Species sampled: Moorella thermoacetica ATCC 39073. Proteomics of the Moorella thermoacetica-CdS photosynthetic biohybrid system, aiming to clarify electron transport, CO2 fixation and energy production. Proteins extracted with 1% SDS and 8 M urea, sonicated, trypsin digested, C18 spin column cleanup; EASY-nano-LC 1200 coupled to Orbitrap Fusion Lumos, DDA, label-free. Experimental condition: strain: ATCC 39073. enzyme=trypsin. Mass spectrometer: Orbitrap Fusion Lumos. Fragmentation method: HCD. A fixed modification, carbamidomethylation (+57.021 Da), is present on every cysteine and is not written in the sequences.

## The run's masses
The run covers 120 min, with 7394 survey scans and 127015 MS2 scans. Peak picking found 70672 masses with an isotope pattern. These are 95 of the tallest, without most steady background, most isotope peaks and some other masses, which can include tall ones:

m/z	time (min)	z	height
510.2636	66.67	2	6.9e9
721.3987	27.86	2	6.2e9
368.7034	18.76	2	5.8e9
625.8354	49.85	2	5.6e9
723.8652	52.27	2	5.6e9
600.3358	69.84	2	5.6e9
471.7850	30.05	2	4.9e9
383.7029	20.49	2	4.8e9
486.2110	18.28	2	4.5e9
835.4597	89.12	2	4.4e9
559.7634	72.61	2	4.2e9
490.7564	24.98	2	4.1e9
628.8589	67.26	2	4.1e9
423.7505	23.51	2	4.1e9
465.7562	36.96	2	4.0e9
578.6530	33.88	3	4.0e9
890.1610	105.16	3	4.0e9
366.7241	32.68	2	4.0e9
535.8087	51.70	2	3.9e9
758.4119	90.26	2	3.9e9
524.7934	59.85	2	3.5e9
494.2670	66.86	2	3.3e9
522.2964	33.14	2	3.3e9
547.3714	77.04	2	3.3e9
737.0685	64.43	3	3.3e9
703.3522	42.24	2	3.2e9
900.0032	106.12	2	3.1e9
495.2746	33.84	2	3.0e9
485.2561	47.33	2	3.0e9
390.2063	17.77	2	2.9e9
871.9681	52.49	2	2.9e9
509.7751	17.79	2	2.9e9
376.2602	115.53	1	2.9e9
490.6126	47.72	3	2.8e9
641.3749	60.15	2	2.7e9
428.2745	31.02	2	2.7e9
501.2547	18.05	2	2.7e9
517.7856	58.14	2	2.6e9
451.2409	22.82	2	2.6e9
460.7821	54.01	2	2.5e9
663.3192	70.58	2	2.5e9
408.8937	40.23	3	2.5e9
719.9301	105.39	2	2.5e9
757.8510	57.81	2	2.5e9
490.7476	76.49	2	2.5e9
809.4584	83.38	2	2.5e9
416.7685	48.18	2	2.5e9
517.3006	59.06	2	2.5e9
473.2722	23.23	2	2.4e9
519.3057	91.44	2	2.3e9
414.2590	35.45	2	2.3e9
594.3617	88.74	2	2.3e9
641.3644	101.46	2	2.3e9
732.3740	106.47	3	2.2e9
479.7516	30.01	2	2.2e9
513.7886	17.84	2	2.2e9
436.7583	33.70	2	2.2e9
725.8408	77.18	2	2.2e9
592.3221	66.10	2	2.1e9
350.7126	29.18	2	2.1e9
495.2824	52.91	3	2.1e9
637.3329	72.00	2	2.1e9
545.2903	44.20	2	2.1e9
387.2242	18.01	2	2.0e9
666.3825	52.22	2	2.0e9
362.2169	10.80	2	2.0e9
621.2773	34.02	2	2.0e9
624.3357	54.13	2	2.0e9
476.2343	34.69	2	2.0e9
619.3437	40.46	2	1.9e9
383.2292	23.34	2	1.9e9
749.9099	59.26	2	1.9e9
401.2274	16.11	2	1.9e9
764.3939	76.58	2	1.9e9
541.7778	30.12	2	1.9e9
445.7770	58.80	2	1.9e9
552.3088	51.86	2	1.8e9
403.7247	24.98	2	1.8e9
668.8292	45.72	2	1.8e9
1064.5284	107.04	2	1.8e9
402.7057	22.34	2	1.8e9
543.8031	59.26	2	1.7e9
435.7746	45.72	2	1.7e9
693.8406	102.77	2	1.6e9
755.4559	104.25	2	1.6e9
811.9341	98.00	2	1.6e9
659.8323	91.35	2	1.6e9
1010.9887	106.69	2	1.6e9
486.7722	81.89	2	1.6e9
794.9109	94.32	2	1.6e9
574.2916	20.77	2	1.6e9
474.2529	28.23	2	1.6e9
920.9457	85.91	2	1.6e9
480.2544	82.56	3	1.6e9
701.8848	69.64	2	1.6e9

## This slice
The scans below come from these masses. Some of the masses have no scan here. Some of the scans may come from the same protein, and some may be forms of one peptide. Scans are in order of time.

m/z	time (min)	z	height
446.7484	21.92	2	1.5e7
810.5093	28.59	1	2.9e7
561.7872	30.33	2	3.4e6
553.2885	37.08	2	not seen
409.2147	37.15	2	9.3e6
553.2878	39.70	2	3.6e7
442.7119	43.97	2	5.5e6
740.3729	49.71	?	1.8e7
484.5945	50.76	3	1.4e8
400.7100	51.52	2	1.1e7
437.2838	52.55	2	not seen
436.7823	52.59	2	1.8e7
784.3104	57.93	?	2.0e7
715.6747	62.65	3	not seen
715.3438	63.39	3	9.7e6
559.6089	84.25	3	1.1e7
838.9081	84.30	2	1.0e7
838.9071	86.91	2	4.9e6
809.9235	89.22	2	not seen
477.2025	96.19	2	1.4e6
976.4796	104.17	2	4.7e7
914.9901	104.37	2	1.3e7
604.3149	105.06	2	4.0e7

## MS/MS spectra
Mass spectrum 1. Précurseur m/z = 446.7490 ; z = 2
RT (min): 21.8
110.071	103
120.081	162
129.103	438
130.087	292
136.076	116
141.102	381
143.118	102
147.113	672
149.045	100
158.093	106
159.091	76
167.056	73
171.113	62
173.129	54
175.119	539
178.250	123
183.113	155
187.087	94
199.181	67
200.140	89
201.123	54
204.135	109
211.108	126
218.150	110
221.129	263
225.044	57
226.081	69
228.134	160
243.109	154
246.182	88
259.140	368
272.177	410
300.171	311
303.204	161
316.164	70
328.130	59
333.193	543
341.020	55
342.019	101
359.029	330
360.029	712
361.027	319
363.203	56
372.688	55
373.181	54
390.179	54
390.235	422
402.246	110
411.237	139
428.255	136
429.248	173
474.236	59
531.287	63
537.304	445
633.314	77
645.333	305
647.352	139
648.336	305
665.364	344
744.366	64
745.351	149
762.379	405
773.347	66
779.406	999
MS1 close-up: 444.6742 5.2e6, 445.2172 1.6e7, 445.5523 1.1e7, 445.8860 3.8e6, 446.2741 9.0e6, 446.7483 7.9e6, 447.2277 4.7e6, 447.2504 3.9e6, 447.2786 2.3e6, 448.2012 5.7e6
Suggested sequence: INQFSGVK, probability 99%
From: Uncharacterized protein (Moth_0214, Q2RLZ0)
Peak annotations: 120.081: imm F | 129.103: y1-18 | 130.087: y1-17 | 147.113: y1 | 200.140: a2 | 211.108: b2-17 | 228.134: b2 | 246.182: y2 | 303.204: y3 | 390.179: NQF internal | 390.235: y4 | 537.304: y5 | 647.352: y6-18 | 648.336: y6-17 | 665.364: y6 | 762.379: y7-17 | 779.406: y7

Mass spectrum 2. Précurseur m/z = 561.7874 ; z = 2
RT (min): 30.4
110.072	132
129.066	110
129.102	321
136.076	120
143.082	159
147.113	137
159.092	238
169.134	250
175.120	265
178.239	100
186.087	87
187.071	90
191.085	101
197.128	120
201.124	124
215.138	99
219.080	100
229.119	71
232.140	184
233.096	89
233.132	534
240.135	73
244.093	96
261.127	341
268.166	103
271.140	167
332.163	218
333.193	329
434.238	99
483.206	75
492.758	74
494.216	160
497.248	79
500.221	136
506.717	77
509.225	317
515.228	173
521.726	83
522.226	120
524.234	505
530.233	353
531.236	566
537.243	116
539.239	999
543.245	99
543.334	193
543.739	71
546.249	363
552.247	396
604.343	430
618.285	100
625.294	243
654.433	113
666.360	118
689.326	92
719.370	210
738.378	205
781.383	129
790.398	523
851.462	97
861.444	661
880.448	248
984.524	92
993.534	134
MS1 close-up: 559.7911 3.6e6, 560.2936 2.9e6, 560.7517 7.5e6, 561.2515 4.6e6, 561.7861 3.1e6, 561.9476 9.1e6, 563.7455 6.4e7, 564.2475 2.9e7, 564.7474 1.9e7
Suggested sequence: M(ox)LAADGLTTGR via the M+1 peak, probability 99%
From: Uncharacterized protein (Moth_0214, Q2RLZ0)
Peak annotations: 175.120: y1 | 197.128: b2-64 | 232.140: y2 | 233.132: a2 | 244.093: ADG internal | 261.127: b2 | 268.166: b3-64 | 332.163: b3 | 333.193: y3 | 434.238: y4 | 500.221: b5-18 | 604.343: y6 | 719.370: y7 | 790.398: y8 | 861.444: y9

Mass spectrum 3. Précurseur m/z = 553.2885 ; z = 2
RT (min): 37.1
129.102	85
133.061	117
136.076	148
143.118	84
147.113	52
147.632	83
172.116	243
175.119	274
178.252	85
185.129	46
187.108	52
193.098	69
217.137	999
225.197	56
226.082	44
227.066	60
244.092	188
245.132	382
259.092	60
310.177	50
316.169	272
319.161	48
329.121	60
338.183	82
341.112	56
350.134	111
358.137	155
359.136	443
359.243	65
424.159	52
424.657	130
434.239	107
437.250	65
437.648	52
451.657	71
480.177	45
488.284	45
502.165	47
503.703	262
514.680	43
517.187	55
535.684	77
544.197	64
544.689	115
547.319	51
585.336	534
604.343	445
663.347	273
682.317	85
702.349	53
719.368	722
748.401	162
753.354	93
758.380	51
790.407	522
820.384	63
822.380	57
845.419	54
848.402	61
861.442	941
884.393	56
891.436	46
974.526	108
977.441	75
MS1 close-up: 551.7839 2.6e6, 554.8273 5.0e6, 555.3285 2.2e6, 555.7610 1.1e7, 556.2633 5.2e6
Suggested sequence: MLAADGLTTGR, probability 99%
From: Uncharacterized protein (Moth_0214, Q2RLZ0)
Peak annotations: 175.119: y1 | 185.129: LA internal | 217.137: a2 | 245.132: b2 | 316.169: b3 | 434.239: y4 | 547.319: y5 | 604.343: y6 | 719.368: y7 | 790.407: y8 | 861.442: y9 | 974.526: y10
Probably co-isolated: DQNYPELAR, 2+, precursor 553.27. Ions: 244.092: b2 | 358.137: b3 | 359.243: y3 | 488.284: y4 | 585.336: y5 | 748.401: y6

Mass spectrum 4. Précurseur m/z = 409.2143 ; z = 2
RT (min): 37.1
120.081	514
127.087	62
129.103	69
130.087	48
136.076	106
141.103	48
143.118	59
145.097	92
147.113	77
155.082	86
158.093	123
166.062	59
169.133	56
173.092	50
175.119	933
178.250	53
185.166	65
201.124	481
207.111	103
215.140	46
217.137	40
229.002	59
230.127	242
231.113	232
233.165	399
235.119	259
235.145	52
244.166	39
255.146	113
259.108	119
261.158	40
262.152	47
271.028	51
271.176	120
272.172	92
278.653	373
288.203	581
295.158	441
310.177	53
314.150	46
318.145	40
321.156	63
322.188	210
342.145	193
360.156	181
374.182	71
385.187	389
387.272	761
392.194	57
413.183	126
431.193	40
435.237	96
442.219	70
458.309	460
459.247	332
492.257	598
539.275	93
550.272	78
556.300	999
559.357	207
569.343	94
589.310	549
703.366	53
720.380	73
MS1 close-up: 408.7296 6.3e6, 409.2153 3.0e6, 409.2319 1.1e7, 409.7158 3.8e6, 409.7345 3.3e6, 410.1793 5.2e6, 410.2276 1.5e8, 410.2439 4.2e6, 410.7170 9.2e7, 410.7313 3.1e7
Suggested sequence: DLPGYPR, probability 85%
From: Uncharacterized protein (Moth_0214, Q2RLZ0)
Peak annotations: 136.076: imm Y | 158.093: y1-17 | 175.119: y1 | 201.124: a2 | 255.146: y2-17 | 272.172: y2 | 295.158: y5^2 | 318.145: PGY internal | 435.237: y3 | 492.257: y4 | 589.310: y5

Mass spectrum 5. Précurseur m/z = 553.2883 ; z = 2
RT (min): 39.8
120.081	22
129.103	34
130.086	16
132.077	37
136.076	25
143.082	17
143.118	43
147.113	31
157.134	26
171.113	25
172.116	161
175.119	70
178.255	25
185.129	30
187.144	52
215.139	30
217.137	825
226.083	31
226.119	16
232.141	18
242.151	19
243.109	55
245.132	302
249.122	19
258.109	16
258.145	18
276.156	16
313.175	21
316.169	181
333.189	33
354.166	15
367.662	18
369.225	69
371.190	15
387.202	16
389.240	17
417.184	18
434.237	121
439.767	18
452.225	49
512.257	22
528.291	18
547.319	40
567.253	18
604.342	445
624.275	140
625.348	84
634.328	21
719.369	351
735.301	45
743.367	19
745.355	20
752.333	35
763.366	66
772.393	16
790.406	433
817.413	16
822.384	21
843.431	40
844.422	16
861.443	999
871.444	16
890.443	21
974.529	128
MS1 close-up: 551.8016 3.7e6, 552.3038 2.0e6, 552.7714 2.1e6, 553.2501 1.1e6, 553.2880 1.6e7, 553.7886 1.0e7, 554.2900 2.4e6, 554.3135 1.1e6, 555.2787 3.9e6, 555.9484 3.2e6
The same precursor as scan 3, but 3 min later. Recurring here: that scan's y1, y4, y5, y6, y7, y8, y9 and y10.
Suggested sequence: MLAADGLTTGR, probability 99%
From: Uncharacterized protein (Moth_0214, Q2RLZ0)
Peak annotations: 143.082: AA internal | 143.118: GL-28 internal | 157.134: LA-28 internal | 171.113: GL internal | 175.119: y1 | 185.129: LA internal | 187.144: LT-28 internal | 215.139: LT internal | 217.137: a2 | 232.141: y2 | 245.132: b2 | 258.109: AAD internal | 316.169: b3 | 333.189: y3 | 371.190: LAAD internal | 387.202: b4 | 434.237: y4 | 547.319: y5 | 604.342: y6 | 719.369: y7 | 772.393: y8-18 | 790.406: y8 | 843.431: y9-18 | 844.422: y9-17 | 861.443: y9 | 974.529: y10

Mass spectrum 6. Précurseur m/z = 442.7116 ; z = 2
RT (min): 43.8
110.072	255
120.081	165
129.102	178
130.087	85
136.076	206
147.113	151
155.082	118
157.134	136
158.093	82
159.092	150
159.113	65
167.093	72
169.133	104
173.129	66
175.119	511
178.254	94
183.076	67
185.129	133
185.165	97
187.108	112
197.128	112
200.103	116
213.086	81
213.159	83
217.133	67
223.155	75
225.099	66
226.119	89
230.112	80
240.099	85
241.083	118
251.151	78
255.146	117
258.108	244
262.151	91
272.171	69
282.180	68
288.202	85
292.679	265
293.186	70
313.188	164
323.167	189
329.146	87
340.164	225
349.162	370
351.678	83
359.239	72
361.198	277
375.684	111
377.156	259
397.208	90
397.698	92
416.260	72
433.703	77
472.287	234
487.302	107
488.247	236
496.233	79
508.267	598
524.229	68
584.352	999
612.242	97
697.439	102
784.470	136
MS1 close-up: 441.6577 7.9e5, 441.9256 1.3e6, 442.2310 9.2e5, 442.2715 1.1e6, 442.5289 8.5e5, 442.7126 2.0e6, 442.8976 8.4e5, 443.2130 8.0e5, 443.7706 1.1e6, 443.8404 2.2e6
Suggested sequence: (pyro)-QAGHFWR, probability 99%
From: Uncharacterized protein (Moth_0214, Q2RLZ0)
Peak annotations: 110.072: imm H | 120.081: imm F | 155.082: a2 | 158.093: y1-17 | 159.092: imm W | 175.119: y1 | 183.076: b2 | 240.099: b3 | 323.167: y4^2 | 349.162: a4 | 351.678: y5^2 | 361.198: y2 | 377.156: b4 | 433.703: prec-18^2 | 496.233: a5 | 508.267: y3 | 524.229: b5
Probably co-isolated: VSIPQIAR, 2+, precursor 442.27. Ions: 187.108: b2 | 359.239: y3 | 487.302: y4 | 584.352: y5 | 697.439: y6 | 784.470: y7

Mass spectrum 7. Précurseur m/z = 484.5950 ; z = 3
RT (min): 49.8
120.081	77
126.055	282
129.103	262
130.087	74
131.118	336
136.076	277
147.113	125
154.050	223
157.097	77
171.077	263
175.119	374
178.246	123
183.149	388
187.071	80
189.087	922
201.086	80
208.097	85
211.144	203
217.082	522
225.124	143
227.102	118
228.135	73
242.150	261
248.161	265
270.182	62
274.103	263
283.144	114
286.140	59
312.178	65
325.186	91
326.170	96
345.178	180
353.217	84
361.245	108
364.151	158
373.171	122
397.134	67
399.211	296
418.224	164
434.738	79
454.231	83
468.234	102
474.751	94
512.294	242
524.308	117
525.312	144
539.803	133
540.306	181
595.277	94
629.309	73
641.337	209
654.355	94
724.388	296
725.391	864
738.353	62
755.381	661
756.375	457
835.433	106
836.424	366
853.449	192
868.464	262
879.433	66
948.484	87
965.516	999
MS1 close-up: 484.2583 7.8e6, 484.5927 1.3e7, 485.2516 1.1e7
Suggested sequence: no reliable match
Part of the spectrum fits: SEGVIPLNELSHR, 3+, precursor 484.26. Ions: 175.119: y1 | 217.082: b2 | 274.103: b3 | 312.178: y2 | 373.171: b4 | 399.211: y3 | 512.294: y4 | 641.337: y5 | 755.381: y6 | 868.464: y7 | 965.516: y8

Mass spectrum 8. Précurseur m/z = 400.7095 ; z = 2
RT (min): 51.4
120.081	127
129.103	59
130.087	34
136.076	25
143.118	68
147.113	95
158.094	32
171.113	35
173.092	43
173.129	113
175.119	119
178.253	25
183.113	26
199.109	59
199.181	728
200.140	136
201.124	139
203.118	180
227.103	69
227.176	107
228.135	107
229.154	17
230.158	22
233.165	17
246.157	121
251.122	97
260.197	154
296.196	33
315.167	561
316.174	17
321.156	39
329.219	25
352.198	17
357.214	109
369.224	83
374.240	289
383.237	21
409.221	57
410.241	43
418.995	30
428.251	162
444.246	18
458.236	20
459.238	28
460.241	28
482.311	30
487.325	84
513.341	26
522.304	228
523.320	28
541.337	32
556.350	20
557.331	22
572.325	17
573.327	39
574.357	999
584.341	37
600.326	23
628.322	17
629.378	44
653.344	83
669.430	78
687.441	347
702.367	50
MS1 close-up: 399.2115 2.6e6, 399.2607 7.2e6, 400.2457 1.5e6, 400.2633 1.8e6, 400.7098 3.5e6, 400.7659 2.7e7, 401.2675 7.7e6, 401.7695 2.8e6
Suggested sequence: unknown

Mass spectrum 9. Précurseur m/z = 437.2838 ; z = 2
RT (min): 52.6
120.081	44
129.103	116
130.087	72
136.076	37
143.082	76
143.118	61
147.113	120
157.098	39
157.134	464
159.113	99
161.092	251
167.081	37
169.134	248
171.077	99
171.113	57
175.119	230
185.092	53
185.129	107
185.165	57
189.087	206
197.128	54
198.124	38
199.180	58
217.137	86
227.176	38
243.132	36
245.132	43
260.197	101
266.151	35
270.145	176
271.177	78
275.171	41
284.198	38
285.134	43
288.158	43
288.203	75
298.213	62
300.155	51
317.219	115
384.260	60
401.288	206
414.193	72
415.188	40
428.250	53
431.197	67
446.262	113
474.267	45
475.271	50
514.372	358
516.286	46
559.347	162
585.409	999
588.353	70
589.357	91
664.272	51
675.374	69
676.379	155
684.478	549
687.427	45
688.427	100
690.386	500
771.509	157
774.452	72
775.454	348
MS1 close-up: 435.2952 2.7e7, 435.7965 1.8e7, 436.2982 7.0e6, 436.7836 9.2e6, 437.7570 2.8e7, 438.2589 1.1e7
Suggested sequence: TSVAILLR via the M+1 peak, probability 99%
From: Uncharacterized protein (Moth_0214, Q2RLZ0)
Peak annotations: 143.118: VA-28 internal | 157.134: AI-28 internal | 161.092: a2 | 171.077: b2-18 | 171.113: VA internal | 175.119: y1 | 185.129: AI internal | 189.087: b2 | 199.180: IL-28 internal | 227.176: IL internal | 270.145: b3-18 | 271.177: y2-17 | 284.198: VAI internal | 288.158: b3 | 288.203: y2 | 298.213: AIL internal | 384.260: y3-17 | 401.288: y3 | 514.372: y4 | 585.409: y5 | 684.478: y6 | 771.509: y7

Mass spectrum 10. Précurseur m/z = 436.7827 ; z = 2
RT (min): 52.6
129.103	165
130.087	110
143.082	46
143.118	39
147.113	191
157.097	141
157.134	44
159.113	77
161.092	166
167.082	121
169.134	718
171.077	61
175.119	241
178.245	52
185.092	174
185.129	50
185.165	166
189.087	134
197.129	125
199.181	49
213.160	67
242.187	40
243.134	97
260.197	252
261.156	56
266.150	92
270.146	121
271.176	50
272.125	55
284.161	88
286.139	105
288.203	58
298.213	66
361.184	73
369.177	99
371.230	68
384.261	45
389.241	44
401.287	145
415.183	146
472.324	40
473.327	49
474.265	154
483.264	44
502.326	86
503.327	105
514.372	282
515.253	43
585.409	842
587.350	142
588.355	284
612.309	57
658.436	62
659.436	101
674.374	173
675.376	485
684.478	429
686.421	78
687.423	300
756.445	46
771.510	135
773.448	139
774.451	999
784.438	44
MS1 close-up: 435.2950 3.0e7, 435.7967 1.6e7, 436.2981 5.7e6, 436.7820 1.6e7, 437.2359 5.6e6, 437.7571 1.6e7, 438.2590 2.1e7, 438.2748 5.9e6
Suggested sequence: TSVAILLR, probability 99%
From: Uncharacterized protein (Moth_0214, Q2RLZ0)
Peak annotations: 161.092: a2 | 171.077: b2-18 | 175.119: y1 | 189.087: b2 | 270.146: b3-18 | 271.176: y2-17 | 288.203: y2 | 298.213: AIL internal | 371.230: SVAI internal | 384.261: y3-17 | 401.287: y3 | 514.372: y4 | 585.409: y5 | 684.478: y6 | 771.510: y7

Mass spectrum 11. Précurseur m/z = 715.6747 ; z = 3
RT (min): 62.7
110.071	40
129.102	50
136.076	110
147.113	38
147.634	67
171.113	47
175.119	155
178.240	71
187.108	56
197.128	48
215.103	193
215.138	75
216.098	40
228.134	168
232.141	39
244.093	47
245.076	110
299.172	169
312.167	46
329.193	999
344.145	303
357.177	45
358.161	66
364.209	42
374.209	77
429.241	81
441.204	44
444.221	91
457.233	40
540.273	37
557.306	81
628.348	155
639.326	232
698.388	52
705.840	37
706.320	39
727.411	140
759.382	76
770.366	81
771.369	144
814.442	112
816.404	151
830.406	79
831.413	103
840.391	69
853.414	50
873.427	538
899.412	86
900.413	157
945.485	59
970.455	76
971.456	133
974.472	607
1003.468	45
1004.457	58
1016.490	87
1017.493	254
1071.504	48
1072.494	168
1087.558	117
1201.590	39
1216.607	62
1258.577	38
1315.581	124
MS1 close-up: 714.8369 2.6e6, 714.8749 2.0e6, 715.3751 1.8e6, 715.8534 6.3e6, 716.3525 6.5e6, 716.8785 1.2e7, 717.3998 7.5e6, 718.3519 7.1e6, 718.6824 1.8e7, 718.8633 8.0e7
Suggested sequence: VHSISAEEMNTMSPAAALER via the M+1 peak, probability 60% or VHSISAEEMN(deam)TMSPAAALER, probability 10%
A deamidated peptide is hard to tell from a heavier isotope of the unmodified one.
From: Uncharacterized protein (Moth_0214, Q2RLZ0), if the peptide is right
Peak annotations, assuming the first: 110.071: imm H | 175.119: y1 | 364.209: y7^2 | 727.411: y7 | 814.442: y8 | 853.414: b8 | 945.485: y9

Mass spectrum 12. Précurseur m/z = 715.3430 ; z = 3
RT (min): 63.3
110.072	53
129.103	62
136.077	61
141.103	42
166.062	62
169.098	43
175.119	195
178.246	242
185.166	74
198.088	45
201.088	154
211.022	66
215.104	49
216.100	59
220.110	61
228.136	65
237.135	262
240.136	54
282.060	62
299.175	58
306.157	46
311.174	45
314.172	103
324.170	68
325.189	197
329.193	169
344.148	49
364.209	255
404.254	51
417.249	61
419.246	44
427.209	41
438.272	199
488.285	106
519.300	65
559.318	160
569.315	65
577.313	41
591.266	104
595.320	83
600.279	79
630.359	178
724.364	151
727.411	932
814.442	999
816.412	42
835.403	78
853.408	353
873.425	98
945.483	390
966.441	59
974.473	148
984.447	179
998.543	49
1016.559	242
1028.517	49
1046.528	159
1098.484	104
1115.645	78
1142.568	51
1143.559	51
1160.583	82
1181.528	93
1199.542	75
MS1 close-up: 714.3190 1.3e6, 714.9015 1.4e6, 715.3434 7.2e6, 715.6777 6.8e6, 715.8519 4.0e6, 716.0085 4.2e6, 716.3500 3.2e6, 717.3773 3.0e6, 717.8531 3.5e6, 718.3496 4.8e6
Suggested sequence: VHSISAEEMNTMSPAAALER, probability 99%
From: Uncharacterized protein (Moth_0214, Q2RLZ0)
Peak annotations: 110.072: imm H | 141.103: PA-28 internal | 169.098: PA internal | 175.119: y1 | 198.088: NT-18 internal | 201.088: AE internal | 216.100: NT internal | 237.135: b2 | 240.136: PAA internal | 306.157: b3-18 | 311.174: PAAA internal | 314.172: ALE internal | 324.170: b3 | 364.209: y7^2 | 417.249: y3 | 419.246: b4-18 | 427.209: b8^2 | 488.285: y4 | 559.318: y5 | 577.313: b6-18 | 591.266: b11-18^2 | 595.320: b6 | 600.279: b11^2 | 630.359: y6 | 724.364: b7 | 727.411: y7 | 814.442: y8 | 835.403: b8-18 | 853.408: b8 | 945.483: y9 | 966.441: b9-18 | 984.447: b9 | 1028.517: y10-18 | 1046.528: y10 | 1098.484: b10 | 1142.568: y11-18 | 1143.559: y11-17 | 1160.583: y11 | 1181.528: b11-18 | 1199.542: b11
Probably co-isolated: VDELTGGMALDPGR, 2+, precursor 715.85. Ions: 215.104: b2 | 329.193: y3 | 344.148: b3 | 873.425: y9 | 974.473: y10

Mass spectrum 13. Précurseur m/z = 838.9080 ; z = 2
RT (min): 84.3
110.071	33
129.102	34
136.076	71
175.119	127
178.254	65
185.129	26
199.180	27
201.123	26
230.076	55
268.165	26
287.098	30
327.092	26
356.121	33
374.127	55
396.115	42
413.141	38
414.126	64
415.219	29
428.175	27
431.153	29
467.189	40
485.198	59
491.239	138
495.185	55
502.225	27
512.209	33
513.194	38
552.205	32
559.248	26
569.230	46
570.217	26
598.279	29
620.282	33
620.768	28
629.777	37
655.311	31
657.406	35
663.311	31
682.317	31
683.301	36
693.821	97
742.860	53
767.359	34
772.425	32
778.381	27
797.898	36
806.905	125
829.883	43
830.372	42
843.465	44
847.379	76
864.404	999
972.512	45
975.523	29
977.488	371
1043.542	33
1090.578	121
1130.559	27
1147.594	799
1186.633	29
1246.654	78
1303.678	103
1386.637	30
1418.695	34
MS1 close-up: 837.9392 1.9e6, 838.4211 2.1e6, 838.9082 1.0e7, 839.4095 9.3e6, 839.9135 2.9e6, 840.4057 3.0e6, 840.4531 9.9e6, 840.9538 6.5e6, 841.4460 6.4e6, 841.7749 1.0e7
Suggested sequence: SGNDGVGLLPFEGQMR, probability 99%
From: Uncharacterized protein (Moth_0214, Q2RLZ0)
Peak annotations: 175.119: y1 | 230.076: ND internal | 287.098: GND internal | 356.121: b4-18 | 374.127: b4 | 413.141: b5-18 | 414.126: b5-17 | 431.153: b5 | 491.239: y4 | 512.209: b6-18 | 513.194: b6-17 | 559.248: PFEGQ internal | 569.230: b7-18 | 570.217: b7-17 | 620.282: y5 | 682.317: b8-18 | 683.301: b8-17 | 767.359: y6 | 847.379: y7-17 | 864.404: y7 | 977.488: y8 | 1090.578: y9 | 1130.559: y10-17 | 1147.594: y10 | 1246.654: y11 | 1303.678: y12 | 1418.695: y13

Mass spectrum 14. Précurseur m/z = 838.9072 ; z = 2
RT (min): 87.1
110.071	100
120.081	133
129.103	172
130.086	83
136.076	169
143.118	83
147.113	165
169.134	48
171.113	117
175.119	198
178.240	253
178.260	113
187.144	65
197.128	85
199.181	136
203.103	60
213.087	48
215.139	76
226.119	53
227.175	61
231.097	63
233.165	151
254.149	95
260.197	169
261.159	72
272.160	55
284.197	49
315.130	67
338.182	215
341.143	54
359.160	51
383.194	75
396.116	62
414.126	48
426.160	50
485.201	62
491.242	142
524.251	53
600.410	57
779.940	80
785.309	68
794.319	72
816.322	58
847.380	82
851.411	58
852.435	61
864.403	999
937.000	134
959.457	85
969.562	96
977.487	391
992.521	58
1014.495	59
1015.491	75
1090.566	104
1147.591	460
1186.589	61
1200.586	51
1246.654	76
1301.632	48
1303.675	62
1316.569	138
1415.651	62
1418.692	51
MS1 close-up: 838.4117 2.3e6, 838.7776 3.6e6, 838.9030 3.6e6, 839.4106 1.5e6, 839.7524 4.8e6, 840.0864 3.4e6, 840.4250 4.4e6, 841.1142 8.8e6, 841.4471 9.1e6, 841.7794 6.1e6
The same precursor as scan 13, but 3 min later. Recurring here: that scan's y4, y7, y8, y9, y10, y11, y12 and y13.
Suggested sequence: SGNDGVGLLPFEGQMR, probability 99%
From: Uncharacterized protein (Moth_0214, Q2RLZ0)
Peak annotations: 120.081: imm F | 175.119: y1 | 284.197: GLL internal | 315.130: EGQ internal | 414.126: b5-17 | 491.242: y4 | 847.380: y7-17 | 864.403: y7 | 977.487: y8 | 1090.566: y9 | 1147.591: y10 | 1186.589: b12 | 1246.654: y11 | 1303.675: y12 | 1418.692: y13

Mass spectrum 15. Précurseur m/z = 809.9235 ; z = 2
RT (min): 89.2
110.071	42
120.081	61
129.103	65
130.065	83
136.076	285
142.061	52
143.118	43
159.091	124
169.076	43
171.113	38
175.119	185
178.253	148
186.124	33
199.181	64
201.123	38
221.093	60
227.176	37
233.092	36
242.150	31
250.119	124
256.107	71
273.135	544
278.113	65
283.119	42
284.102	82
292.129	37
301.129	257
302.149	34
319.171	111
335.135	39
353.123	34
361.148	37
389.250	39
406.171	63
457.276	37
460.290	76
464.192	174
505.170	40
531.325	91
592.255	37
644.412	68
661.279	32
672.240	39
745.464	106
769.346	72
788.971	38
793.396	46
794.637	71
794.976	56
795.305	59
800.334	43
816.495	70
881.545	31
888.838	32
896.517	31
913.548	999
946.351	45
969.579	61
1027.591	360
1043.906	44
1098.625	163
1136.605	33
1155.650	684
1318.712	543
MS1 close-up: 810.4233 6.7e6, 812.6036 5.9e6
Suggested sequence: NWYGANPATLAATLR, probability 99%
From: Uncharacterized protein (Moth_0214, Q2RLZ0)
Peak annotations: 136.076: imm Y | 159.091: imm W | 175.119: y1 | 221.093: YG internal | 273.135: a2 | 283.119: b2-18 | 284.102: b2-17 | 292.129: YGA internal | 301.129: b2 | 389.250: y3 | 406.171: YGAN internal | 457.276: y9^2 | 460.290: y4 | 464.192: b3 | 531.325: y5 | 592.255: b5 | 644.412: y6 | 745.464: y7 | 816.495: y8 | 896.517: y9-17 | 913.548: y9 | 1027.591: y10 | 1098.625: y11 | 1155.650: y12 | 1318.712: y13

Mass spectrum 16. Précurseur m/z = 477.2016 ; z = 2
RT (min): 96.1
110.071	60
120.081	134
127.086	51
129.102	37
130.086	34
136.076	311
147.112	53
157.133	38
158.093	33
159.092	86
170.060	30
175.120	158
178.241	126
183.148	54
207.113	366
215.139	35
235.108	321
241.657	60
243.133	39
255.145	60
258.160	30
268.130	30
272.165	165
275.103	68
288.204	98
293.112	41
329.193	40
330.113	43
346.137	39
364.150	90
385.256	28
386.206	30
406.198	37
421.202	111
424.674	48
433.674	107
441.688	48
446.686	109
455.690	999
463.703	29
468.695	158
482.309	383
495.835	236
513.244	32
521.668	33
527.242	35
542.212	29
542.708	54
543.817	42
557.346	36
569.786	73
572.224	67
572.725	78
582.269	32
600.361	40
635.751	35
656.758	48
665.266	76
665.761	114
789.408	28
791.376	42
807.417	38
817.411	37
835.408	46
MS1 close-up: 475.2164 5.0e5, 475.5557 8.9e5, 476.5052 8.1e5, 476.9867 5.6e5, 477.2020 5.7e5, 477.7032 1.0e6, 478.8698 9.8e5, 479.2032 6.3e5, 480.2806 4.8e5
Suggested sequence: unidentified

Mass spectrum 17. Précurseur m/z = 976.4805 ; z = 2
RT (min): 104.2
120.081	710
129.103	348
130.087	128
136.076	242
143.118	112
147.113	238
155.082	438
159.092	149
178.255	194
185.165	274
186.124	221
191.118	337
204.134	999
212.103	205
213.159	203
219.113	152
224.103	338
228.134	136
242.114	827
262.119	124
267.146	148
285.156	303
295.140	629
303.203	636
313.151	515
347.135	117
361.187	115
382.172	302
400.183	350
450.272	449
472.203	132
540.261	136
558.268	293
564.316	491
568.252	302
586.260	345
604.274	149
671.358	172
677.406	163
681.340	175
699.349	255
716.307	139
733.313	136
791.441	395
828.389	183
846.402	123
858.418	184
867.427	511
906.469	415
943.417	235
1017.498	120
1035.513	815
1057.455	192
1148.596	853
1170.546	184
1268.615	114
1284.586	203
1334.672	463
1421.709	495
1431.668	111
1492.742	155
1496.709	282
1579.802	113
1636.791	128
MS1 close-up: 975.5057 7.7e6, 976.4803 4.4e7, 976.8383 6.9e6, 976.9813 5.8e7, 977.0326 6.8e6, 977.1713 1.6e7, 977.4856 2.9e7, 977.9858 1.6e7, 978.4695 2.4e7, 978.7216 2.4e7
Suggested sequence: FAPGSASWLEDNLNFVGK, probability 99%
From: Uncharacterized protein (Moth_0214, Q2RLZ0)
Peak annotations: 120.081: imm F | 129.103: y1-18 | 130.087: y1-17 | 147.113: y1 | 155.082: PG internal | 159.092: imm W | 186.124: y2-18 | 191.118: a2 | 204.134: y2 | 219.113: b2 | 224.103: PGS-18 internal | 228.134: NL internal | 242.114: PGS internal | 262.119: NF internal | 303.203: y3 | 313.151: APGS internal | 361.187: NFV internal | 400.183: PGSAS internal | 450.272: y4 | 472.203: LEDN internal | 564.316: y5 | 586.260: PGSASW internal | 677.406: y6 | 791.441: y7 | 858.418: y16-18^2 | 867.427: y16^2 | 906.469: y8 | 1017.498: y9-18 | 1035.513: y9 | 1148.596: y10 | 1334.672: y11 | 1421.709: y12 | 1492.742: y13 | 1636.791: y15

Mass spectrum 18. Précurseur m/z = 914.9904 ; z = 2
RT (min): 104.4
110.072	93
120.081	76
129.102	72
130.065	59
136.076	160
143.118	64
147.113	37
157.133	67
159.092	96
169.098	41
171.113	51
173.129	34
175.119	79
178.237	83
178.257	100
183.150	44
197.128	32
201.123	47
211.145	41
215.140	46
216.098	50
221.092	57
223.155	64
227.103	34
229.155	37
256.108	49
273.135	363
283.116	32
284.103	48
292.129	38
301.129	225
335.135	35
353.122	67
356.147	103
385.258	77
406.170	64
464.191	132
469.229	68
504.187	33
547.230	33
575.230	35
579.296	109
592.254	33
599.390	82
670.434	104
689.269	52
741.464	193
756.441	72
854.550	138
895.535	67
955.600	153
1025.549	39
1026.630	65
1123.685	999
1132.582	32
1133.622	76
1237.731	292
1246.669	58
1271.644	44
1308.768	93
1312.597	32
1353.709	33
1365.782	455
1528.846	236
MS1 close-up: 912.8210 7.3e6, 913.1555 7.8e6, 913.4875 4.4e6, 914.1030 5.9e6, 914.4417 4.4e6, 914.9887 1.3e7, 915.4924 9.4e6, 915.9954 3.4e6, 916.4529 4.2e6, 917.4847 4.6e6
Against scan 15, the neutral mass is about 210.13 Da heavier. The peaks in common include that scan's b2, b3 and b5. Moved by the same mass: that scan's y1 to 385.258 (y3 here), y3 to 599.390 (y5 here), y4 to 670.434 (y6 here), y5 to 741.464 (y7 here), y6 to 854.550 (y8 here).
Suggested sequence: NWYGANPATLAATLRPL, probability 99%
From: Uncharacterized protein (Moth_0214, Q2RLZ0)
Peak annotations: 136.076: imm Y | 159.092: imm W | 169.098: PA internal | 197.128: TL-18 internal | 211.145: y2-18 | 215.140: TL internal | 221.092: YG internal | 229.155: y2 | 273.135: a2 | 283.116: b2-18 | 284.103: b2-17 | 292.129: YGA internal | 301.129: b2 | 385.258: y3 | 464.191: b3 | 504.187: b4-17 | 575.230: b5-17 | 592.254: b5 | 599.390: y5 | 670.434: y6 | 689.269: b6-17 | 741.464: y7 | 854.550: y8 | 955.600: y9 | 1026.630: y10 | 1123.685: y11 | 1237.731: y12 | 1308.768: y13 | 1365.782: y14 | 1528.846: y15

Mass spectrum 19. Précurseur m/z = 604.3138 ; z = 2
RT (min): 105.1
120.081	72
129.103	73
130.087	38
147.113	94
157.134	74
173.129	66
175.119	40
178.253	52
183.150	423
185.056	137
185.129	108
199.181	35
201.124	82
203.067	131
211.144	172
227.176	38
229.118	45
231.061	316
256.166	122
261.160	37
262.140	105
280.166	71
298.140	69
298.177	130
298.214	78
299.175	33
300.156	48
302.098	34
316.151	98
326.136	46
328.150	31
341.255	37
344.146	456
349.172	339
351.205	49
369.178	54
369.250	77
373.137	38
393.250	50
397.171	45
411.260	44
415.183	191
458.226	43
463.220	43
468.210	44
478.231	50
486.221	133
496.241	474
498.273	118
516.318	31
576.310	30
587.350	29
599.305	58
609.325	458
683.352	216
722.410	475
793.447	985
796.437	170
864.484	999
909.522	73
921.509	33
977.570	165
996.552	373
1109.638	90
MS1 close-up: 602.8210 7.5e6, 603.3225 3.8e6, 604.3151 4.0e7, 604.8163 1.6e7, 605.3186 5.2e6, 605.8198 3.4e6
Suggested sequence: DDLAALLFSDK, probability 99%
From: Uncharacterized protein (Moth_0214, Q2RLZ0)
Peak annotations: 120.081: imm F | 129.103: y1-18 | 130.087: y1-17 | 147.113: y1 | 157.134: LA-28 internal | 185.129: LA internal | 199.181: LL-28 internal | 201.124: DL-28 internal | 203.067: a2 | 227.176: LL internal | 229.118: DL internal | 231.061: b2 | 256.166: LAA internal | 261.160: LF internal | 262.140: y2 | 298.214: ALL internal | 300.156: DLA internal | 316.151: a3 | 326.136: b3-18 | 344.146: b3 | 349.172: y3 | 369.250: LAAL internal | 397.171: b4-18 | 415.183: b4 | 458.226: a5 | 463.220: LFSD internal | 468.210: b5-18 | 478.231: y4-18 | 486.221: b5 | 496.241: y4 | 599.305: b6 | 609.325: y5 | 722.410: y6 | 793.447: y7 | 864.484: y8 | 977.570: y9

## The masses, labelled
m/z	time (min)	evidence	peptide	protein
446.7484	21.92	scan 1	INQFSGVK	Uncharacterized protein (Q2RLZ0)
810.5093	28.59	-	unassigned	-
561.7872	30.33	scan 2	M(ox)LAADGLTTGR via the M+1 peak	Uncharacterized protein (Q2RLZ0)
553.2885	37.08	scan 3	MLAADGLTTGR	Uncharacterized protein (Q2RLZ0)
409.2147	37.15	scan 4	DLPGYPR	Uncharacterized protein (Q2RLZ0)
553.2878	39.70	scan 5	MLAADGLTTGR	Uncharacterized protein (Q2RLZ0)
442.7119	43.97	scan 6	(pyro)-QAGHFWR	Uncharacterized protein (Q2RLZ0)
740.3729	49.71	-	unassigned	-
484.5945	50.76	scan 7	unassigned	-
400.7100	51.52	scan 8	unassigned	-
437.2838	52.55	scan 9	TSVAILLR via the M+1 peak	Uncharacterized protein (Q2RLZ0)
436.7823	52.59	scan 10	TSVAILLR	Uncharacterized protein (Q2RLZ0)
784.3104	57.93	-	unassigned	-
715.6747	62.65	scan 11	VHSISAEEMNTMSPAAALER via the M+1 peak (uncertain)	Uncharacterized protein (Q2RLZ0), if the peptide is right
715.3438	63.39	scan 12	VHSISAEEMNTMSPAAALER	Uncharacterized protein (Q2RLZ0)
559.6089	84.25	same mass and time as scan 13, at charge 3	SGNDGVGLLPFEGQMR	Uncharacterized protein (Q2RLZ0)
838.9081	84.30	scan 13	SGNDGVGLLPFEGQMR	Uncharacterized protein (Q2RLZ0)
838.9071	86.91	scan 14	SGNDGVGLLPFEGQMR	Uncharacterized protein (Q2RLZ0)
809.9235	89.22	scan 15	NWYGANPATLAATLR	Uncharacterized protein (Q2RLZ0)
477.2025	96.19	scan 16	unassigned	-
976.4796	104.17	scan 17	FAPGSASWLEDNLNFVGK	Uncharacterized protein (Q2RLZ0)
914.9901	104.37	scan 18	NWYGANPATLAATLRPL	Uncharacterized protein (Q2RLZ0)
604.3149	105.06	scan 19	DDLAALLFSDK	Uncharacterized protein (Q2RLZ0)

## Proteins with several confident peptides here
- Scans 1, 2, 3, 4, 5, 6, 9, 10, 12, 13, 14, 15, 17, 18 and 19: 11 peptides of Uncharacterized protein (Moth_0214, Q2RLZ0). These scans cover residues 185-201, 206-223, 264-283, 302-319, 323-333, 425-432, 457-464, 521-536 and 623-629 of its 636 residues. Scan 11 may belong here too.